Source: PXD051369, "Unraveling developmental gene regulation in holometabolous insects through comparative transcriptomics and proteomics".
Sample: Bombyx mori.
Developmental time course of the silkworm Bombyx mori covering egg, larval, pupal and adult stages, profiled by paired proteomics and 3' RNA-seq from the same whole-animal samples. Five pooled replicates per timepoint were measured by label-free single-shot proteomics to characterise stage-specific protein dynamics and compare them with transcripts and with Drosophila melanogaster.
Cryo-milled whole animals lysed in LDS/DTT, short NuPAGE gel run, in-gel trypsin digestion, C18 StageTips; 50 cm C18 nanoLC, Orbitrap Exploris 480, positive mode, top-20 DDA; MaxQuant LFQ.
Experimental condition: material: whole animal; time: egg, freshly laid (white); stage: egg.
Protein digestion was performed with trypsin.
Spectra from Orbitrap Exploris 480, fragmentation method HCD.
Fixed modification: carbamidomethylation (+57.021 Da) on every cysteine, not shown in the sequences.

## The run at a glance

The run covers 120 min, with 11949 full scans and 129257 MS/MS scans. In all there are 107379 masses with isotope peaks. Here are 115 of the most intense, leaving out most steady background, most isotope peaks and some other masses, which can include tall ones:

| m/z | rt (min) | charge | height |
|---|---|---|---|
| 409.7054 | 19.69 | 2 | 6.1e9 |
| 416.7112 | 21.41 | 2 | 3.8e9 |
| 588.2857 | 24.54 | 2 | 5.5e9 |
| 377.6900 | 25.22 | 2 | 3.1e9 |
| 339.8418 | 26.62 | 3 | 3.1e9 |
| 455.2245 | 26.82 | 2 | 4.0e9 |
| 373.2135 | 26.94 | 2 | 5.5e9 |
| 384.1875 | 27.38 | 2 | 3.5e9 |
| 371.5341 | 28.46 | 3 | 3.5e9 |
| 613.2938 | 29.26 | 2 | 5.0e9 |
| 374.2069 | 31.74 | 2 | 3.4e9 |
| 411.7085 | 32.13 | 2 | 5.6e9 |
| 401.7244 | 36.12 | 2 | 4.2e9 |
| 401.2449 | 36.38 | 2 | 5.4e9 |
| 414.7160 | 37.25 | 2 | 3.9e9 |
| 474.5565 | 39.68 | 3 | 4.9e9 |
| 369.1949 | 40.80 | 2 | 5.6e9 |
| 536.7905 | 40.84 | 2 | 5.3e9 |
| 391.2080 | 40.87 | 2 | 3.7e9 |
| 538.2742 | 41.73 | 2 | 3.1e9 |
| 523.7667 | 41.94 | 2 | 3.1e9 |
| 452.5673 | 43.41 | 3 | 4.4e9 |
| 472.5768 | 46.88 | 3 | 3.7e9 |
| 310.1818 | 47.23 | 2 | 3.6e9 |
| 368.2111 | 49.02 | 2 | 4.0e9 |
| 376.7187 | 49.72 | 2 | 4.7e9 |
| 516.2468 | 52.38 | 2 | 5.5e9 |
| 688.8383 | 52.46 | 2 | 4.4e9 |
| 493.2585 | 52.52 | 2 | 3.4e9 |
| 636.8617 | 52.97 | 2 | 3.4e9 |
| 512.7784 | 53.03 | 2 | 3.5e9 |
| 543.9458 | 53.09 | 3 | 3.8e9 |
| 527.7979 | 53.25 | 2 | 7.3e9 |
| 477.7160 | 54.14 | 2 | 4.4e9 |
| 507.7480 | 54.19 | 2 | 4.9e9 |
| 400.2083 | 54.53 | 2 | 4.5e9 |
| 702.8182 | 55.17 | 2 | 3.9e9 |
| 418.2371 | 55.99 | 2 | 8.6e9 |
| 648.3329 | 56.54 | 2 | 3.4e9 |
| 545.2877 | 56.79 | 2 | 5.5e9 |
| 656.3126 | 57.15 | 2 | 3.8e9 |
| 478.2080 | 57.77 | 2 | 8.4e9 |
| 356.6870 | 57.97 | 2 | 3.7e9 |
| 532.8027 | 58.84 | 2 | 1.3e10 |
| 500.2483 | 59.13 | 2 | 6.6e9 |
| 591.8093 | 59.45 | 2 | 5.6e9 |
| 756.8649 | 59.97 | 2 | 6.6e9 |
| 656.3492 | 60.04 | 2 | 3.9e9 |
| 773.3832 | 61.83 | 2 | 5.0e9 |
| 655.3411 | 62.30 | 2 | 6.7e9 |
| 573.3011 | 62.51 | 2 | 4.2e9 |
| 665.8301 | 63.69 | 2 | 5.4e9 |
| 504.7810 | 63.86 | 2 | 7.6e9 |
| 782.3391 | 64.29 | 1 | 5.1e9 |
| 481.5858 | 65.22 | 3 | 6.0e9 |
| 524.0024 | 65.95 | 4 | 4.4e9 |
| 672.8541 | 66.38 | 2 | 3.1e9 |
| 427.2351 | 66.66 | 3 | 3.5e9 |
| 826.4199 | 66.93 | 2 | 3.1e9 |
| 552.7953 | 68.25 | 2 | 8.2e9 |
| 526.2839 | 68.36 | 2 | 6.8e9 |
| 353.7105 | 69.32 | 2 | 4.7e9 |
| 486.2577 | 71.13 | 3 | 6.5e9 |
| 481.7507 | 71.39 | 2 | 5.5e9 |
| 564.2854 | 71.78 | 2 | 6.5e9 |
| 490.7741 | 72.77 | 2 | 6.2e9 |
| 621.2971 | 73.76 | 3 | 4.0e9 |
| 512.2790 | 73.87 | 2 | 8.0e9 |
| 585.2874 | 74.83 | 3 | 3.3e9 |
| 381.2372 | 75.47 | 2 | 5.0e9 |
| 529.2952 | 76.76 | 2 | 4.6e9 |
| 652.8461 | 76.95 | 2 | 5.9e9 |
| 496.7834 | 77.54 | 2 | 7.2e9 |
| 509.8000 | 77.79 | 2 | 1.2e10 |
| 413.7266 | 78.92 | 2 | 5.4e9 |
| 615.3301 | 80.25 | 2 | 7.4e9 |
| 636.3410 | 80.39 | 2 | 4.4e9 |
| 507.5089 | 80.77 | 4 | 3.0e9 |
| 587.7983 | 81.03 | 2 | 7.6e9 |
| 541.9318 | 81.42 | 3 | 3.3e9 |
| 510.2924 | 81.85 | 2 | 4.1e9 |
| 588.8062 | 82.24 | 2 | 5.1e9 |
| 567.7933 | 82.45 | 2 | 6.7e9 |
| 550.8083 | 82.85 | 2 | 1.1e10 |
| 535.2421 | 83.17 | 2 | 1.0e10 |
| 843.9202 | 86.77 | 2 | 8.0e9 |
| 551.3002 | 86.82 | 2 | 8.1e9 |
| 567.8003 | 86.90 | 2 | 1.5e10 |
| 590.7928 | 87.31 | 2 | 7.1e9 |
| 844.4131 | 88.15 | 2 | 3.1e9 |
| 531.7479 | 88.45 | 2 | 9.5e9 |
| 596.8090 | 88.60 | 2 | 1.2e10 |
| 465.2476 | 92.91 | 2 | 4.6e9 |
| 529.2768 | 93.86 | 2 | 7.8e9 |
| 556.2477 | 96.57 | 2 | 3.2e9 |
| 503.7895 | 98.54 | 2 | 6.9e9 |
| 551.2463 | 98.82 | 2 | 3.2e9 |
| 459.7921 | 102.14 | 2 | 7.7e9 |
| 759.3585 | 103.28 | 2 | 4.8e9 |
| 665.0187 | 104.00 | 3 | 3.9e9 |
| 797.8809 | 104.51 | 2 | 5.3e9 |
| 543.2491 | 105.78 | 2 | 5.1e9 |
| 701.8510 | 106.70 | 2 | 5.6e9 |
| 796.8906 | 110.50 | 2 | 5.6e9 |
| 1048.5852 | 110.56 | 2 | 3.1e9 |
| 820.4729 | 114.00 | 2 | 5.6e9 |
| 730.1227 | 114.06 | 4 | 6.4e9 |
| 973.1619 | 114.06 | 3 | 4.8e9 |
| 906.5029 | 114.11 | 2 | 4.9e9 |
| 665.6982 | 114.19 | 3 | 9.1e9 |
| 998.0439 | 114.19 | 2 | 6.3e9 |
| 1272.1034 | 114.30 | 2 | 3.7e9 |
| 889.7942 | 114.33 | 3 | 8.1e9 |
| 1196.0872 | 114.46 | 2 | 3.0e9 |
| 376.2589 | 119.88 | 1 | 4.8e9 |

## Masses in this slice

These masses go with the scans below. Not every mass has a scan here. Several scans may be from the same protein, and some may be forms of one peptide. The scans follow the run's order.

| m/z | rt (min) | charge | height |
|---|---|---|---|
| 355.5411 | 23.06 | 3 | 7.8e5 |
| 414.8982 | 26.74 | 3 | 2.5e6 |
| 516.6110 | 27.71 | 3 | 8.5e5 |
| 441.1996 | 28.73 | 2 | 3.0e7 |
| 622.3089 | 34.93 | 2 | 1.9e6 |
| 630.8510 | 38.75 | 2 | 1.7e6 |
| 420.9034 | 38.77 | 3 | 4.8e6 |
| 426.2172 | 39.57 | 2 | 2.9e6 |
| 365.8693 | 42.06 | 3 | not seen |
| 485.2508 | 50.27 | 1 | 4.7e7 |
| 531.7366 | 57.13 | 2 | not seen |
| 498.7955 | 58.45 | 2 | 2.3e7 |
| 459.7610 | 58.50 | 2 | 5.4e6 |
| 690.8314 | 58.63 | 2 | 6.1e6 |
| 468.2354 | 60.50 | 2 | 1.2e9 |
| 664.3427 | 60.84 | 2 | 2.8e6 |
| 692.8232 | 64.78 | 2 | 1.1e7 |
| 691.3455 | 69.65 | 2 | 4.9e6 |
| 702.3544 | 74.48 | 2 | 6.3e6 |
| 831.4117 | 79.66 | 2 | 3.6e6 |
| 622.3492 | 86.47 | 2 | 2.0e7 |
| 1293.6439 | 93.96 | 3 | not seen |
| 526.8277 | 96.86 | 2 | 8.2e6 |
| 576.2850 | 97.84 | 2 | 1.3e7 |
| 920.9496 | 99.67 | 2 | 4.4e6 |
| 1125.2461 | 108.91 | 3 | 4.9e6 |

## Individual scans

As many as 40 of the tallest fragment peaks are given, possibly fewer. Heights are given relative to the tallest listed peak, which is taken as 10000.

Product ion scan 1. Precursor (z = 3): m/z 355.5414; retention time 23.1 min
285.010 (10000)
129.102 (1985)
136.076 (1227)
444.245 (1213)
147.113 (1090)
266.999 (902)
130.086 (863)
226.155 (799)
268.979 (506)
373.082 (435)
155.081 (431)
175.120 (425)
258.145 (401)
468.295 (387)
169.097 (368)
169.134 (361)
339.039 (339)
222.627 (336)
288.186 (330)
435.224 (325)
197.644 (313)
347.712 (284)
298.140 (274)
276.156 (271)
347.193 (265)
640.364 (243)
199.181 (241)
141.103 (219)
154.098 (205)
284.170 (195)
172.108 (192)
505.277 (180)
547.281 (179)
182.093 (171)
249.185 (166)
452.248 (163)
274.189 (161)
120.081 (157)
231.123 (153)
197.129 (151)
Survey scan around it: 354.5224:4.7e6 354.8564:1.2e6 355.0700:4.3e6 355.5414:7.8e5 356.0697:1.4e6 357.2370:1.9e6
Assignment: QAPKPVPAEK
Match confidence: 95%
Other candidates: none close
Source protein: Eukaryotic initiation factor 4B protein (778479, Q0N2S3)
What each peak is: y1-H2O = 129.10; y1-NH3 = 130.09; y1 = 147.11; a2 = 172.11; b2-H2O = 182.09; y4 2+ = 222.63; y2-H2O = 258.15; y2 = 276.16; y3 = 347.19; y4 = 444.25; b5-NH3 = 505.28; y6 = 640.36

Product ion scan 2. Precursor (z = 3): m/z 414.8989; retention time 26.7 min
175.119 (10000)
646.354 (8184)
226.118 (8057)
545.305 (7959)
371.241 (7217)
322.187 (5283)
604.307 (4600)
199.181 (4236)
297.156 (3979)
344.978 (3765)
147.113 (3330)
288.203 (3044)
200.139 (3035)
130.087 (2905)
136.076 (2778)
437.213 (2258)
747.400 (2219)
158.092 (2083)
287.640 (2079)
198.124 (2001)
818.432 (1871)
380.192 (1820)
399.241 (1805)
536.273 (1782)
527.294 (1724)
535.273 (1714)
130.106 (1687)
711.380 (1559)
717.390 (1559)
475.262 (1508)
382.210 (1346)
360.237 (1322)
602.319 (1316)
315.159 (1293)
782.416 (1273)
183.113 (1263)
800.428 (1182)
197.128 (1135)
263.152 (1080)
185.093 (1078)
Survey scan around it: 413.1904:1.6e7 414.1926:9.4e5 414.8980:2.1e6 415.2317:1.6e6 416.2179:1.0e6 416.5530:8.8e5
Assignment: AKPQATTEQLR
Match confidence: 99%
Other candidates: none close
Source protein: UBA domain-containing protein (A0A8R2R5I2)
What each peak is: y1-NH3 = 158.09; y1 = 175.12; b2-NH3 = 183.11; b2 = 200.14; y2 = 288.20; internal PQA = 297.16; y4-H2O = 527.29; y4 = 545.31; y5 = 646.35; y6 = 747.40; y7-H2O = 800.43; y7 = 818.43

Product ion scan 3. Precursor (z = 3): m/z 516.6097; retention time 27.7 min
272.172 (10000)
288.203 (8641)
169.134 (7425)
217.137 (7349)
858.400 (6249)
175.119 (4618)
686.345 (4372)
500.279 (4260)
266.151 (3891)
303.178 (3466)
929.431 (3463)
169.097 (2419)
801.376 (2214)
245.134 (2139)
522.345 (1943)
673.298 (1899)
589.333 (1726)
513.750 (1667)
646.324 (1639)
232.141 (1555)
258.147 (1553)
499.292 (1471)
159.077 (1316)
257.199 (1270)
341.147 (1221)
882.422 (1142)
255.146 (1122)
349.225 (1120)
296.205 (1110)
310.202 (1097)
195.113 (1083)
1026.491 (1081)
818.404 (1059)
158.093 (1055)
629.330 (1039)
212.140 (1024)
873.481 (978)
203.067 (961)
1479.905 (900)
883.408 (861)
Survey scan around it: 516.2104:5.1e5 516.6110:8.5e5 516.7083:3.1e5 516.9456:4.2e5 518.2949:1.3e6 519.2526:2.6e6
Assignment: KKPPAPAGN[+0.9840]GEVEPR
Match confidence: 99%
Other candidates: none close
Source protein: UBA domain-containing protein (A0A8R2R5I2)
What each peak is: y1-NH3 = 158.09; internal PA = 169.10; y1 = 175.12; internal PP = 195.11; y2-NH3 = 255.15; b2 = 257.20; internal PPA = 266.15; y2 = 272.17; b6 2+ = 310.20; internal PAGN[+0.9840] = 341.15; y4 = 500.28; y10 2+ = 513.75; b5 = 522.35; y5 = 629.33; y13 2+ = 646.32; y6 = 686.35; y7 = 801.38; y8 = 858.40; y9 = 929.43; y10 = 1026.49

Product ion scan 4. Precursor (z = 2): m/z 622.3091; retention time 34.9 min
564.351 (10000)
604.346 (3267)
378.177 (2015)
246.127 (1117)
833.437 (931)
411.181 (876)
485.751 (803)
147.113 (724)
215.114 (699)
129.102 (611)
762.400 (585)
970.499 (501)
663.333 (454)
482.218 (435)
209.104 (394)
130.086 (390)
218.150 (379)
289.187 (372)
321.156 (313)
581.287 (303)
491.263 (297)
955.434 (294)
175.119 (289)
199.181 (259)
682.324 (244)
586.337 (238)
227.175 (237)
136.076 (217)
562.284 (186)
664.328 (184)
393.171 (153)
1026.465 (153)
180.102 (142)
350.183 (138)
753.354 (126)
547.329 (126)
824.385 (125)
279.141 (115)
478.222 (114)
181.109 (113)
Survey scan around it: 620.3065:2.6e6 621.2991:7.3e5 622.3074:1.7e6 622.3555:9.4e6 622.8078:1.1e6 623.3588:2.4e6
Assignment: [-17.0265]-QLADACERVAK
Match confidence: 65%
Other candidates: none close
Source protein: Angiomotin C-terminal domain-containing protein (A0A8R2QZQ7), if the peptide is right
What each peak is: y1-H2O = 129.10; y1-NH3 = 130.09; y1 = 147.11; y2 = 218.15; b4-H2O = 393.17; b4 = 411.18; b5 = 482.22; y6 = 762.40; y7 = 833.44; b9 = 1026.47

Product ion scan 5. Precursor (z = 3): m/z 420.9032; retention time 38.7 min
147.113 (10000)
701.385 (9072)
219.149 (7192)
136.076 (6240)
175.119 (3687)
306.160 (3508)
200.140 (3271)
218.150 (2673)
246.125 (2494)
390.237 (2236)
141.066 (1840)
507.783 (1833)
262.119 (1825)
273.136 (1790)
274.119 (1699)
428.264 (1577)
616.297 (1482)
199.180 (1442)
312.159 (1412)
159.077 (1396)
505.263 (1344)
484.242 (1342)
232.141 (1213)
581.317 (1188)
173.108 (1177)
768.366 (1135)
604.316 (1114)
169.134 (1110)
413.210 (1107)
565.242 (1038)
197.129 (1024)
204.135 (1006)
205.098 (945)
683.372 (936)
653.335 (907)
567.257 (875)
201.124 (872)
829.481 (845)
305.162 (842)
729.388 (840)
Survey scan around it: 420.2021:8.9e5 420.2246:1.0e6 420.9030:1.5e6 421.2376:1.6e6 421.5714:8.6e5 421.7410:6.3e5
Assignment: VFGGAKPVDTAAK
Match confidence: 99%
Other candidates: none close
Source protein: Eukaryotic initiation factor 4B protein (778479, Q0N2S3)
What each peak is: y1 = 147.11; internal PV-CO = 169.13; internal PV = 197.13; y2-H2O = 200.14; y2-NH3 = 201.12; internal FG = 205.10; y2 = 218.15; a2 = 219.15; internal FGG = 262.12; y4 = 390.24; internal PVDTA = 484.24; y5 = 505.26; y11 2+ = 507.78; y12 2+ = 581.32; y7-H2O = 683.37; y7 = 701.39; y8 = 829.48

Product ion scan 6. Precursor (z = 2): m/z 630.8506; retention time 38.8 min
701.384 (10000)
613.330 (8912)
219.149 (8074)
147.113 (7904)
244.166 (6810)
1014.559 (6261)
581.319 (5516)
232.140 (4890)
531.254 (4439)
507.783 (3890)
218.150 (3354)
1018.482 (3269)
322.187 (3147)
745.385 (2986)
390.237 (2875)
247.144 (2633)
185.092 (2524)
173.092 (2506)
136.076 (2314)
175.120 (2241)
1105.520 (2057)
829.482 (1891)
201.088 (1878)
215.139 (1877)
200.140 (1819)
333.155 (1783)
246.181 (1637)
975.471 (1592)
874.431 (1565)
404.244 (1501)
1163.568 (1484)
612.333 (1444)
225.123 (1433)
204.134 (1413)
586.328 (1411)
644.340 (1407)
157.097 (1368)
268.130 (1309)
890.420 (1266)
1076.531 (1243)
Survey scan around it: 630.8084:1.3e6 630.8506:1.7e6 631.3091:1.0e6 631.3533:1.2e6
Same neutral mass as scan 5, in a different charge state and at about the same time. The peaks in common include scan 5's y1, y2, y4, y7, y8, y11 2+ and y12 2+.
Assignment: VFGGAKPVDTAAK
Match confidence: 99%
Other candidates: none close
Source protein: Eukaryotic initiation factor 4B protein (778479, Q0N2S3)
What each peak is: y1 = 147.11; internal TA = 173.09; y2-H2O = 200.14; y2 = 218.15; a2 = 219.15; b2 = 247.14; internal FGGA = 333.16; y4 = 390.24; y11 2+ = 507.78; y12 2+ = 581.32; y7 = 701.38; y8 = 829.48; y11 = 1014.56

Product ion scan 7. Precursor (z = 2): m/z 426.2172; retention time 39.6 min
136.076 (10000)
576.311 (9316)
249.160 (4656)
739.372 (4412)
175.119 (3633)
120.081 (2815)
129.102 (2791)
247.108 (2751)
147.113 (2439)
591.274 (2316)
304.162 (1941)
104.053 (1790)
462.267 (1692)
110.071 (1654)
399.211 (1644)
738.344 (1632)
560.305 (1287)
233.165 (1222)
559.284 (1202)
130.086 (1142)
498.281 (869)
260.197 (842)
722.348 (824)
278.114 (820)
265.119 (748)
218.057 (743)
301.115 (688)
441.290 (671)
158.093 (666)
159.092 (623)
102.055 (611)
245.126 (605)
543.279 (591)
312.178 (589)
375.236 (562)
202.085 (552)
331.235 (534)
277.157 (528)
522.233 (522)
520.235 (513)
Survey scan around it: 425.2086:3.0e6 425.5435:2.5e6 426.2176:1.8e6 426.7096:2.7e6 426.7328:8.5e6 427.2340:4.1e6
Assignment: IFATDER
Match confidence: 99%
Other candidates: none close
Source protein: N(6)-L-threonylcarbamoyladenine synthase (A0A8R1WLD0)
What each peak is: imm(E) = 102.06; imm(F) = 120.08; y1-NH3 = 158.09; y1 = 175.12; a2 = 233.17; y2 = 304.16; y4 = 520.24; y5 = 591.27; y6 = 738.34

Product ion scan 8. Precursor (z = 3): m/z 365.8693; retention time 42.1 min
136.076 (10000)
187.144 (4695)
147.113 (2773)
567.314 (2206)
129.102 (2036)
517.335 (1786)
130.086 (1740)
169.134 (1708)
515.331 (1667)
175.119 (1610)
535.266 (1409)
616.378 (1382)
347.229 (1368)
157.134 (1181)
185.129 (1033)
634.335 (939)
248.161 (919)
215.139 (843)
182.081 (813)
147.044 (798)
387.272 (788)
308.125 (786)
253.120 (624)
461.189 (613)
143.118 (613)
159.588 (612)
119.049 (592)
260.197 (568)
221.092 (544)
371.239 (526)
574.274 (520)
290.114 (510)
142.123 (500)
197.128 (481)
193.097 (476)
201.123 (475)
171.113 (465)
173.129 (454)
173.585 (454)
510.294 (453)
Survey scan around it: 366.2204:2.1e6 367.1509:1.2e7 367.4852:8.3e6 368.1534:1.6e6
Assignment: HAHDLYLVK
Match confidence: 99%
Other candidates: none close
Source protein: NEDD8-activating enzyme E1 regulatory subunit (101736100, A0A8R2ANG8)
What each peak is: y1-H2O = 129.10; y1-NH3 = 130.09; imm(Y) = 136.08; y1 = 147.11; b3 2+ = 173.59; b4 = 461.19; b5 = 574.27

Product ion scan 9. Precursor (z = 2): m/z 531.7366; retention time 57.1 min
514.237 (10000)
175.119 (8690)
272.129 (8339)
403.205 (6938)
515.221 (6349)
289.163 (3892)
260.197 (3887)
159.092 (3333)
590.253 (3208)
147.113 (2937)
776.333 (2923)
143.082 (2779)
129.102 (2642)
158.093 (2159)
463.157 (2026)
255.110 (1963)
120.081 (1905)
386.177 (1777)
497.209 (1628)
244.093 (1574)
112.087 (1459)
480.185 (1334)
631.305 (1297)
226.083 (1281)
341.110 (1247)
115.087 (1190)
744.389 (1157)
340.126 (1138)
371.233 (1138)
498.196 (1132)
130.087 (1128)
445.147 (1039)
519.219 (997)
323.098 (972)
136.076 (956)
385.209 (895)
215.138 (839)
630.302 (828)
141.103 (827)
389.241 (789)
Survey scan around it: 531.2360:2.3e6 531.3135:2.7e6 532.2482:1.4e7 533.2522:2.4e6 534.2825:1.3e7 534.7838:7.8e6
Assignment: DGLWADDNR as its M+1 isotope
Match confidence: 99%
Other candidates: none close
Source protein: Uncharacterized protein (A0A8R2M3P1)
What each peak is: imm(R-NH3) = 112.09; y1-NH3 = 158.09; imm(W) = 159.09; y1 = 175.12; y2 = 289.16; y3-H2O = 386.18; y4 = 519.22; y5 = 590.25; y6 = 776.33

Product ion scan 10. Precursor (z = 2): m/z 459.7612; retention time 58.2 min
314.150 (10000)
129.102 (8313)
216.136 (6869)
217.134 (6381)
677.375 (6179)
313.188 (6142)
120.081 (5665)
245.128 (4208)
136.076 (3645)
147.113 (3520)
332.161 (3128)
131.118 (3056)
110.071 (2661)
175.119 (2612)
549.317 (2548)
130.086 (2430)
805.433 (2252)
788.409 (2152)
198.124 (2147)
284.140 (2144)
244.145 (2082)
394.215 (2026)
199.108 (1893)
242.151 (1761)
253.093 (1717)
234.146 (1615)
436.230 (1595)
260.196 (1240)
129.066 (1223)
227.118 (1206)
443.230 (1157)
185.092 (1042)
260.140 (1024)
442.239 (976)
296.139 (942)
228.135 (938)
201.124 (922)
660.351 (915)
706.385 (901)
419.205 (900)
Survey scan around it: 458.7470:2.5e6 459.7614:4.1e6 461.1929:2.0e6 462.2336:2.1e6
Assignment: IQQLNFR
Match confidence: 99%
Other candidates: none close
Source protein: Ras GTPase-activating protein-binding protein 2 (A0A8R2QW20)
What each peak is: imm(F) = 120.08; y1 = 175.12; b2 = 242.15; y3-NH3 = 419.21; y3 = 436.23; y4 = 549.32; y5-NH3 = 660.35; y5 = 677.38; y6-NH3 = 788.41; y6 = 805.43

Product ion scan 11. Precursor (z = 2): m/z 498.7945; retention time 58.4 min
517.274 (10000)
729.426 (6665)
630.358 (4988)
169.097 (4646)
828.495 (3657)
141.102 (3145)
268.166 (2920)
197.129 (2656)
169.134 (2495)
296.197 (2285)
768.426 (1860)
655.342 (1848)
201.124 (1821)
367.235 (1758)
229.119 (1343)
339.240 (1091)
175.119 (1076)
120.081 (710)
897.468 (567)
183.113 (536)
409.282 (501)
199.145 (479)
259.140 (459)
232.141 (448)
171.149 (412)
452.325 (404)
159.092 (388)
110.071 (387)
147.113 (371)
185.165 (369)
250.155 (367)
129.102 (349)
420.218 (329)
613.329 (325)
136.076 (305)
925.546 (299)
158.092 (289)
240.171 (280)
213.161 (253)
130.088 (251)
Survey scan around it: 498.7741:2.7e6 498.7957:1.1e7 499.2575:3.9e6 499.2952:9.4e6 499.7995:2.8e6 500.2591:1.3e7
Assignment: APVVLPSASR
Match confidence: 99%
Other candidates: none close
Source protein: Eukaryotic initiation factor 4B protein (778479, Q0N2S3)
What each peak is: a2 = 141.10; y1-NH3 = 158.09; b2 = 169.10; internal PV-CO = 169.13; internal VV-CO = 171.15; y1 = 175.12; internal VL-CO = 185.17; internal PV = 197.13; internal VV = 199.15; internal VL = 213.16; a3 = 240.17; b3-H2O = 250.16; y5 2+ = 259.14; b3 = 268.17; internal PVV = 296.20; a4 = 339.24; b4 = 367.24; internal PVVL = 409.28; y4 = 420.22; y5 = 517.27; y6-NH3 = 613.33; y6 = 630.36; y7 = 729.43; y8 = 828.50; y9 = 925.55

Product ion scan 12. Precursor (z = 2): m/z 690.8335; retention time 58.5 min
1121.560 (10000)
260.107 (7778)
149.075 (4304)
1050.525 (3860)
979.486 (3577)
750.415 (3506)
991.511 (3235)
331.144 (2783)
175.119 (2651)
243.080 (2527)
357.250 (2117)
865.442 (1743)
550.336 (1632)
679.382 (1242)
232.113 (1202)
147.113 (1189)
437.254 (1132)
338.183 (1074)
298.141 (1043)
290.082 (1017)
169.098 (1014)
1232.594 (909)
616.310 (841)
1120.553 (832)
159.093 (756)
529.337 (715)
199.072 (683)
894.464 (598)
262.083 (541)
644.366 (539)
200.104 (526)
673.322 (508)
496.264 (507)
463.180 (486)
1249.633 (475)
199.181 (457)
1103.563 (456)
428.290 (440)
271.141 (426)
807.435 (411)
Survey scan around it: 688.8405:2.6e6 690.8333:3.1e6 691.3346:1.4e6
Assignment: MQAANDAEIVYR
Match confidence: 99%
Other candidates: none close
Source protein: NEDD8-activating enzyme E1 regulatory subunit (101736100, A0A8R2ANG8)
What each peak is: y1 = 175.12; internal QA = 200.10; a2 = 232.11; b2-NH3 = 243.08; b2 = 260.11; internal QAA = 271.14; b3 = 331.14; y2 = 338.18; y3 = 437.25; y4 = 550.34; y11-H2O 2+ = 616.31; y5 = 679.38; y6 = 750.42; y7 = 865.44; y8 = 979.49; y9 = 1050.53; y10 = 1121.56; y11-NH3 = 1232.59
Looks chimeric with: VCEPSYDTAPLK, charge 2, m/z 690.33; its peaks: y1 = 147.11; y3 = 357.25; y4 = 428.29; y5 = 529.34; y6 = 644.37; y8 = 894.46; y9 = 991.51; y10 = 1120.55

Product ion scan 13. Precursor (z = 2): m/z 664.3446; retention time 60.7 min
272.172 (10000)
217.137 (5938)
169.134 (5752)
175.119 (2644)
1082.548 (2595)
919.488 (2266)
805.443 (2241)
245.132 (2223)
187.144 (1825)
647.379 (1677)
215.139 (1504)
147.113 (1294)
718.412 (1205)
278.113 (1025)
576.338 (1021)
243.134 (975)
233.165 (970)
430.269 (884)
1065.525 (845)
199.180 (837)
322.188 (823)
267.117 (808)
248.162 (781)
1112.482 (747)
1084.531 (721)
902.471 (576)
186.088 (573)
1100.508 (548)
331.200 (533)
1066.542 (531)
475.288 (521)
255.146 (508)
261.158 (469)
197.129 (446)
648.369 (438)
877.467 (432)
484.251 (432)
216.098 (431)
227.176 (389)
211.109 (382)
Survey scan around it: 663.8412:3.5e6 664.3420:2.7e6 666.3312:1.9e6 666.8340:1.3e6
Assignment: LMYNSAATNLTK as its M+1 isotope
Match confidence: 99%
Other candidates: none close
Source protein: NEDD8-activating enzyme E1 regulatory subunit (101736100, A0A8R2ANG8)
What each peak is: y1 = 147.11; a2 = 217.14; b2 = 245.13; y2 = 248.16; y4 = 475.29; y5 = 576.34; y6 = 647.38; y7 = 718.41; y8 = 805.44; y9 = 919.49; y10-NH3 = 1065.53; y10 = 1082.55

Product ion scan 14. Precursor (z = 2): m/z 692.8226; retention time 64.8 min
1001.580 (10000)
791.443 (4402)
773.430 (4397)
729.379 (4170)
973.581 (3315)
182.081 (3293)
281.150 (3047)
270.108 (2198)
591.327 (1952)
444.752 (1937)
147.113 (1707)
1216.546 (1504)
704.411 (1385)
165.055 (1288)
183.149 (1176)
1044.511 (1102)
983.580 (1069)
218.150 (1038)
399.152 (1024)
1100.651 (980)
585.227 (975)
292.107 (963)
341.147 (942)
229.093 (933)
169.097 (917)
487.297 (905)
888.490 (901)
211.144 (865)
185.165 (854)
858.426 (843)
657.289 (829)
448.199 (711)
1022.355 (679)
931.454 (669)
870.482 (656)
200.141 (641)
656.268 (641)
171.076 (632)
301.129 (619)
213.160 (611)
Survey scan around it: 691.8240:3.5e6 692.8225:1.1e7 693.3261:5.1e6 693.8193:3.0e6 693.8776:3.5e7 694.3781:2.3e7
Assignment: APGDWEPEGDIAK
Match confidence: 99%
Other candidates: none close
Source protein: NEDD8-activating enzyme E1 regulatory subunit (101736100, A0A8R2ANG8)
What each peak is: y1 = 147.11; b2 = 169.10; y2-H2O = 200.14; y2 = 218.15; b4 = 341.15; b6 = 656.27; y7 = 729.38; y8 = 858.43; y11 = 1216.55

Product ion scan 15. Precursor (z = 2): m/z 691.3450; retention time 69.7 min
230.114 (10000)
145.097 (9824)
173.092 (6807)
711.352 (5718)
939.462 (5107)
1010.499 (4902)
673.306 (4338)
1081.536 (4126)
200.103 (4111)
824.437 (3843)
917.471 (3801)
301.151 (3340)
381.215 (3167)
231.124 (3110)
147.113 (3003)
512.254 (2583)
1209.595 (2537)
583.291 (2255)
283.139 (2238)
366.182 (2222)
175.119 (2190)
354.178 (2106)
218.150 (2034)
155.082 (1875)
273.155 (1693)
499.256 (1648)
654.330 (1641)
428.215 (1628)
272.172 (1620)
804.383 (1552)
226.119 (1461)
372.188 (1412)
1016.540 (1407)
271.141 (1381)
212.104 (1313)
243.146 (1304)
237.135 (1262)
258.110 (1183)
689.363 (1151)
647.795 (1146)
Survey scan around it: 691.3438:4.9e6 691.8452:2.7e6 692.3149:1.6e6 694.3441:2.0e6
Assignment: TAGAAADLGAAMYAK
Match confidence: 99%
Other candidates: none close
Source protein: UBA domain-containing protein (A0A8R2R5I2)
What each peak is: a2 = 145.10; y1 = 147.11; b2-H2O = 155.08; b2 = 173.09; internal AGA = 200.10; b3-H2O = 212.10; y2 = 218.15; b3 = 230.11; internal AAD = 258.11; internal AGAA = 271.14; a4 = 273.16; b4-H2O = 283.14; b4 = 301.15; b5-H2O = 354.18; b5 = 372.19; y3 = 381.22; y4 = 512.25; y5 = 583.29; y6 = 654.33; y7 = 711.35; y8 = 824.44; y9 = 939.46; y10 = 1010.50; y11 = 1081.54; y13 = 1209.60

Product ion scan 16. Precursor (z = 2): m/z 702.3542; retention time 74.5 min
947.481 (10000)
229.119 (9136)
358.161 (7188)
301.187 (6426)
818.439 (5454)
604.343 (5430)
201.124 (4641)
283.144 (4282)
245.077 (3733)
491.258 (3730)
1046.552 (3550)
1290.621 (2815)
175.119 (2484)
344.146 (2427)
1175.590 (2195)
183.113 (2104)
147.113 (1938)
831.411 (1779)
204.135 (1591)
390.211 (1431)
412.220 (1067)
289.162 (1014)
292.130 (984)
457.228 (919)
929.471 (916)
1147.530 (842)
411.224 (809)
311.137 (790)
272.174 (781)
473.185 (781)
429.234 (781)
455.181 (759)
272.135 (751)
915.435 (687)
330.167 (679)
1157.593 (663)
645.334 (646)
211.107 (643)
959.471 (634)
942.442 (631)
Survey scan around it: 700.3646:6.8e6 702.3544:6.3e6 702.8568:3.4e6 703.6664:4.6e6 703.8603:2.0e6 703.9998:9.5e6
Assignment: IDEVEDVLTTNR
Match confidence: 99%
Other candidates: none close
Source protein: Complex I-49kD (732900, Q1HQ80)
What each peak is: y1 = 175.12; a2 = 201.12; b2-H2O = 211.11; b2 = 229.12; internal DE = 245.08; y2-NH3 = 272.14; y2 = 289.16; a3 = 330.17; internal DEV = 344.15; b3 = 358.16; y3 = 390.21; a4 = 429.23; b4 = 457.23; internal DEVE = 473.19; y4 = 491.26; y5 = 604.34; y7 = 818.44; y8-H2O = 929.47; y8 = 947.48; y9 = 1046.55; y10 = 1175.59; y11 = 1290.62

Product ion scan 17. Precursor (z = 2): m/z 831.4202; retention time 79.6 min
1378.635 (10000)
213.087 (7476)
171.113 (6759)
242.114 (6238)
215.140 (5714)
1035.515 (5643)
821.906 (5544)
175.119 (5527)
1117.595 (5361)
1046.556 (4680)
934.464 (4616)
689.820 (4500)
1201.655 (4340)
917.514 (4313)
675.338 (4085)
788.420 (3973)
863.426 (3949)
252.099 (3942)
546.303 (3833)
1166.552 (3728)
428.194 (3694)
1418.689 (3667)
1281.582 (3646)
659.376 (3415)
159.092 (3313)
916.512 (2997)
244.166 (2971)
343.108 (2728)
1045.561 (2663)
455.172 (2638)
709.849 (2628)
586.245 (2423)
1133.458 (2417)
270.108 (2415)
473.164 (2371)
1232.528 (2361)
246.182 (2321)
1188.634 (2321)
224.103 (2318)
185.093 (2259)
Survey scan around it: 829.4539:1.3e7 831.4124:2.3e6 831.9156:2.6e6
Assignment: GILPDMTASTEHYVK
Match confidence: 90%
Other candidates: none close
Source protein: NEDD8-activating enzyme E1 regulatory subunit (101736100, A0A8R2ANG8)
What each peak is: b2 = 171.11; y2 = 246.18; y4 = 546.30; y12 2+ = 689.82; y7 = 863.43; y8 = 934.46; y9 = 1035.52; y10 = 1166.55; y11 = 1281.58; y12 = 1378.64

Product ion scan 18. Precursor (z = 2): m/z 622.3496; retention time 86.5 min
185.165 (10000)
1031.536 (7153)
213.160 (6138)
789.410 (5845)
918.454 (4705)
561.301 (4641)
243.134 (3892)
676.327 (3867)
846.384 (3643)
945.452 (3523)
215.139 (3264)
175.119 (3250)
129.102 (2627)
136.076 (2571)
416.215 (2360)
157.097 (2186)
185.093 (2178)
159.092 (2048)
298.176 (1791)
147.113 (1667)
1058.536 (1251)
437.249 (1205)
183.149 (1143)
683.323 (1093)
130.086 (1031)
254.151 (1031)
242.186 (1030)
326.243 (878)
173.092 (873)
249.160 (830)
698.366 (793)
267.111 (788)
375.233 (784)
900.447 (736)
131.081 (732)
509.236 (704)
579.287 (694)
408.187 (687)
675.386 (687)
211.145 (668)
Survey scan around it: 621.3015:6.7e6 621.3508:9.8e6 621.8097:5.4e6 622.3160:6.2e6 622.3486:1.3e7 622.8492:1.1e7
Assignment: LVLELDGETVR
Match confidence: 99%
Other candidates: none close
Source protein: Complex I-49kD (732900, Q1HQ80)
What each peak is: y1 = 175.12; a2 = 185.17; b2 = 213.16; internal LE-CO = 215.14; internal LE = 243.13; b3 = 326.24; y3 = 375.23; y5 = 561.30; y6 = 676.33; y7 = 789.41; y8-H2O = 900.45; y8 = 918.45; y9 = 1031.54

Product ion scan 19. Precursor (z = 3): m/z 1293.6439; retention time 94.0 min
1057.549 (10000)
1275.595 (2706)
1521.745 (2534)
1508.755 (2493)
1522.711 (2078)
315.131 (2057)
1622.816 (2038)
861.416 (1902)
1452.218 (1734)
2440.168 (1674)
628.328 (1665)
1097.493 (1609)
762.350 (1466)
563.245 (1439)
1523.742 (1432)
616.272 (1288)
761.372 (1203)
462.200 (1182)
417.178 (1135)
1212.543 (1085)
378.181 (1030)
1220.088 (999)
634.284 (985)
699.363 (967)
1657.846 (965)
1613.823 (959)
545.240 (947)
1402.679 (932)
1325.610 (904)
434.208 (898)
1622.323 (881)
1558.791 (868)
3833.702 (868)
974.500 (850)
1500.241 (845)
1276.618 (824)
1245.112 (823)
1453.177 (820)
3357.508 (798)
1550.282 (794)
Assignment: no confident match

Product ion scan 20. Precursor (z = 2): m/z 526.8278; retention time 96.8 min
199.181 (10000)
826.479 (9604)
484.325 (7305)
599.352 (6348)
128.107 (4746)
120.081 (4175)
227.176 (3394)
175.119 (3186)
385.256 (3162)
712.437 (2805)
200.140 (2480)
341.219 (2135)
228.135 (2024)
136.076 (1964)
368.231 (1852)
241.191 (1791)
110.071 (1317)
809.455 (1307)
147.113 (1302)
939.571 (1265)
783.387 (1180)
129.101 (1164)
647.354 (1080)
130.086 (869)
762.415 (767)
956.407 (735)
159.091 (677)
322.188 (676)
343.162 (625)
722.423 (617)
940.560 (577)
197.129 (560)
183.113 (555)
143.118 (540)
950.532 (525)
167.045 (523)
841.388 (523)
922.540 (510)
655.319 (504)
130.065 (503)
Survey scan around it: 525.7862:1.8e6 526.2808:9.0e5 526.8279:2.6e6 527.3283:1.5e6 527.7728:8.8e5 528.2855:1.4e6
Assignment: LLNIDVPLR
Match confidence: 99%
Other candidates: none close
Source protein: Complex I-49kD (732900, Q1HQ80)
What each peak is: y1 = 175.12; internal VP = 197.13; a2 = 199.18; internal LN-CO = 200.14; b2 = 227.18; internal LN = 228.14; b3 = 341.22; internal NID = 343.16; y3-NH3 = 368.23; y3 = 385.26; y4 = 484.33; y5 = 599.35; y6 = 712.44; y7-NH3 = 809.46; y7 = 826.48; y8-NH3 = 922.54; y8 = 939.57

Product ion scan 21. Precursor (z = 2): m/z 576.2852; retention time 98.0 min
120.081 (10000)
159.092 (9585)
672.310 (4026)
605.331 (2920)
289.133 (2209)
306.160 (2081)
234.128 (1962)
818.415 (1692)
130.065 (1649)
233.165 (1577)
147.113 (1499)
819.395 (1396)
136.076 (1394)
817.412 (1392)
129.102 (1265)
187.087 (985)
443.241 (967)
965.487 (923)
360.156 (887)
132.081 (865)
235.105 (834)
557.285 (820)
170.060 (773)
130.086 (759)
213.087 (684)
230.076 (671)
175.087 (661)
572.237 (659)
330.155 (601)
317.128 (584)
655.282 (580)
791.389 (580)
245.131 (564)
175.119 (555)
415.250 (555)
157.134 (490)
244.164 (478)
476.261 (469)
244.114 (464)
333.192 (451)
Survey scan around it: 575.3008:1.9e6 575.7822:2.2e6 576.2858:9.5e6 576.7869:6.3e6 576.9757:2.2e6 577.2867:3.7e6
Assignment: WFPDPDFVK as its M+1 isotope
Match confidence: 75%
Other candidates: none close
Source protein: Complex I-49kD (732900, Q1HQ80), if the peptide is right
What each peak is: imm(F) = 120.08; y1-H2O = 129.10; y1-NH3 = 130.09; y1 = 147.11; imm(W) = 159.09; internal PD = 213.09; internal FP = 245.13; a2 = 306.16; internal FPD = 360.16; internal PDPDF = 572.24; y5 = 605.33; y7 = 817.41; y7 isotope = 818.42

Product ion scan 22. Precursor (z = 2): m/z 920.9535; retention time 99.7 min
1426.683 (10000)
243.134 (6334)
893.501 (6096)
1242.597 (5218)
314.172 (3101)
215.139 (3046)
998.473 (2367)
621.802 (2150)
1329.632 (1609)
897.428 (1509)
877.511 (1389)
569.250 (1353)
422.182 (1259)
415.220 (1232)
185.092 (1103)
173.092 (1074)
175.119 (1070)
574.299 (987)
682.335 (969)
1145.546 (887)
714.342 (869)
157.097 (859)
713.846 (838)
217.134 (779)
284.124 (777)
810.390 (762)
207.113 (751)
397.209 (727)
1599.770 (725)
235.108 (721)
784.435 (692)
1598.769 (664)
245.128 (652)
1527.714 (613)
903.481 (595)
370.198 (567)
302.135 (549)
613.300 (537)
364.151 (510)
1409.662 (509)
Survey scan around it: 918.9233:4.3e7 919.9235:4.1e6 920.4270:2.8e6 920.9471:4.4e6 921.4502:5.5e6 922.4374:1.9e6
Assignment: IEATPSPFTSQLFSCR
Match confidence: 99%
Other candidates: none close
Source protein: Uncharacterized protein (A0A8R2M3P1)
What each peak is: internal PS-CO = 157.10; internal AT = 173.09; y1 = 175.12; internal PS = 185.09; internal FS-CO = 207.11; a2 = 215.14; internal PF-CO = 217.13; internal FS = 235.11; b2 = 243.13; internal PF = 245.13; internal EAT-H2O = 284.12; internal EAT = 302.14; b3 = 314.17; b4-H2O = 397.21; b4 = 415.22; y3 = 422.18; y4 = 569.25; y10 2+ = 621.80; y5 = 682.34; y12 2+ = 713.85; y12 2+ isotope = 714.34; y6 = 810.39; y7 = 897.43; y8 = 998.47; y9 = 1145.55; y10 = 1242.60; y11 = 1329.63; y12-NH3 = 1409.66; y12 = 1426.68; y14 = 1598.77; y14 isotope = 1599.77

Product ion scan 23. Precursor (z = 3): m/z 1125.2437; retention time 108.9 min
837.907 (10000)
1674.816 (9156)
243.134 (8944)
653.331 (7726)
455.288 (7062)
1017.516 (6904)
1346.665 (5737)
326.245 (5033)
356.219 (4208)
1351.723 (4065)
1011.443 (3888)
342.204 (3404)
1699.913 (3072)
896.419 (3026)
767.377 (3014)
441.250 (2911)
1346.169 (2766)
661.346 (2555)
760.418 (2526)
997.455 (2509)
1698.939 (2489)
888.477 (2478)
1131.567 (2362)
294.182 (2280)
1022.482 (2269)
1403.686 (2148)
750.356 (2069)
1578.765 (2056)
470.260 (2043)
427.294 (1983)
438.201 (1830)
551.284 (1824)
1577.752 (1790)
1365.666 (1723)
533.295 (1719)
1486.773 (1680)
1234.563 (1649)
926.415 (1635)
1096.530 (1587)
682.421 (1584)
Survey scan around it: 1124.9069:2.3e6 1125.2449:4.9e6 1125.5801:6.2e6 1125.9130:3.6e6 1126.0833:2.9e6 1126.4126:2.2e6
Assignment: LVLELNPAVQGHAVQEPPDQILDENPDFFK as its M+1 isotope
Match confidence: 75%
Other candidates: LVLELNPAVQGHAVQ[+0.9840]EPPDQILDENPDFFK [5%]; LVLELNPAVQ[+0.9840]GHAVQEPPDQILDENPDFFK [5%]
The extra dalton could be deamidation or an isotope peak.
Source protein: NEDD8-activating enzyme E1 regulatory subunit (101736100, A0A8R2ANG8)
What each peak is (first sequence): internal LE = 243.13; y2 = 294.18; b3 = 326.25; internal VLE = 342.20; internal LEL = 356.22; a4 = 427.29; internal PPDQ = 438.20; y3 = 441.25; b4 = 455.29; internal LELN = 470.26; internal PPDQI = 551.28; y5 = 653.33; b6 = 682.42; y6-NH3 = 750.36; y6 = 767.38; y14 2+ = 837.91; y7 = 896.42; y8 = 1011.44; y24 2+ = 1346.17; y24 2+ isotope = 1346.67; y11 = 1365.67; y13 = 1577.75; y13 isotope = 1578.77; y14 = 1674.82; b16 = 1698.94

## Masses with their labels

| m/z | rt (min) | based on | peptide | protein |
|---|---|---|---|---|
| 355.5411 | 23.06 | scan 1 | QAPKPVPAEK | Eukaryotic initiation factor 4B protein (Q0N2S3) |
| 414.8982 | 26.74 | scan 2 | AKPQATTEQLR | UBA domain-containing protein (A0A8R2R5I2) |
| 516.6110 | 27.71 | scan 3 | KKPPAPAGN[+0.9840]GEVEPR | UBA domain-containing protein (A0A8R2R5I2) |
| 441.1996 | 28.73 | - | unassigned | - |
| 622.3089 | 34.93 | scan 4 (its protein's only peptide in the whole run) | [-17.0265]-QLADACERVAK (uncertain) | Angiomotin C-terminal domain-containing protein (A0A8R2QZQ7), if the peptide is right (rests on one peptide) |
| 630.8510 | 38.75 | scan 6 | VFGGAKPVDTAAK | Eukaryotic initiation factor 4B protein (Q0N2S3) |
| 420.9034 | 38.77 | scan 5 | VFGGAKPVDTAAK | Eukaryotic initiation factor 4B protein (Q0N2S3) |
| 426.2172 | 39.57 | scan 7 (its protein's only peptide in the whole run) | IFATDER | N(6)-L-threonylcarbamoyladenine synthase (A0A8R1WLD0) (rests on one peptide) |
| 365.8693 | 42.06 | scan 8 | HAHDLYLVK | NEDD8-activating enzyme E1 regulatory subunit (A0A8R2ANG8) |
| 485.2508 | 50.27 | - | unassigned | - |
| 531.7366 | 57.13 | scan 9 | DGLWADDNR as its M+1 isotope | Uncharacterized protein (A0A8R2M3P1) |
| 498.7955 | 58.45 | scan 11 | APVVLPSASR | Eukaryotic initiation factor 4B protein (Q0N2S3) |
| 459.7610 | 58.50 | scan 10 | IQQLNFR | Ras GTPase-activating protein-binding protein 2 (A0A8R2QW20) |
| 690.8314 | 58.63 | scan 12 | MQAANDAEIVYR | NEDD8-activating enzyme E1 regulatory subunit (A0A8R2ANG8) |
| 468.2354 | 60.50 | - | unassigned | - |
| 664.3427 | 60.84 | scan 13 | LMYNSAATNLTK as its M+1 isotope | NEDD8-activating enzyme E1 regulatory subunit (A0A8R2ANG8) |
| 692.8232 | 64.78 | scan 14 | APGDWEPEGDIAK | NEDD8-activating enzyme E1 regulatory subunit (A0A8R2ANG8) |
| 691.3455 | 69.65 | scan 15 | TAGAAADLGAAMYAK | UBA domain-containing protein (A0A8R2R5I2) |
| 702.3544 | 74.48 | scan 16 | IDEVEDVLTTNR | Complex I-49kD (Q1HQ80) |
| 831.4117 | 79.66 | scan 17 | GILPDMTASTEHYVK | NEDD8-activating enzyme E1 regulatory subunit (A0A8R2ANG8) |
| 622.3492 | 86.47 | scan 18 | LVLELDGETVR | Complex I-49kD (Q1HQ80) |
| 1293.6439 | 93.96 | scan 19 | unassigned | - |
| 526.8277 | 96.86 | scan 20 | LLNIDVPLR | Complex I-49kD (Q1HQ80) |
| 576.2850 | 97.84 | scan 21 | WFPDPDFVK as its M+1 isotope (uncertain) | Complex I-49kD (Q1HQ80), if the peptide is right |
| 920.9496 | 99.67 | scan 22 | IEATPSPFTSQLFSCR | Uncharacterized protein (A0A8R2M3P1) |
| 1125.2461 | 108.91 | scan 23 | LVLELNPAVQGHAVQEPPDQILDENPDFFK as its M+1 isotope (uncertain) | NEDD8-activating enzyme E1 regulatory subunit (A0A8R2ANG8) |

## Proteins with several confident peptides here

- Scans 1, 5, 6 and 11: 3 peptides of Eukaryotic initiation factor 4B protein (778479, Q0N2S3). These scans cover residues 53-62 and 338-360 of its 394 residues.
- Scans 2, 3 and 15: 3 peptides of UBA domain-containing protein (A0A8R2R5I2). These scans cover residues 36-46, 116-130 and 816-830 of its 914 residues.
- Scans 8, 12, 13, 14, 17 and 23: 6 peptides of NEDD8-activating enzyme E1 regulatory subunit (101736100, A0A8R2ANG8). These scans cover residues 97-126, 293-304, 332-346, 353-364, 389-397 and 445-457 of its 535 residues.
- Scans 9 and 22: 2 peptides of Uncharacterized protein (A0A8R2M3P1). These scans cover residues 32-47 and 95-103 of its 126 residues.
- Scans 16, 18 and 20: 3 peptides of Complex I-49kD (732900, Q1HQ80). These scans cover residues 100-110, 161-169 and 258-269 of its 466 residues. Scan 21 may belong here too.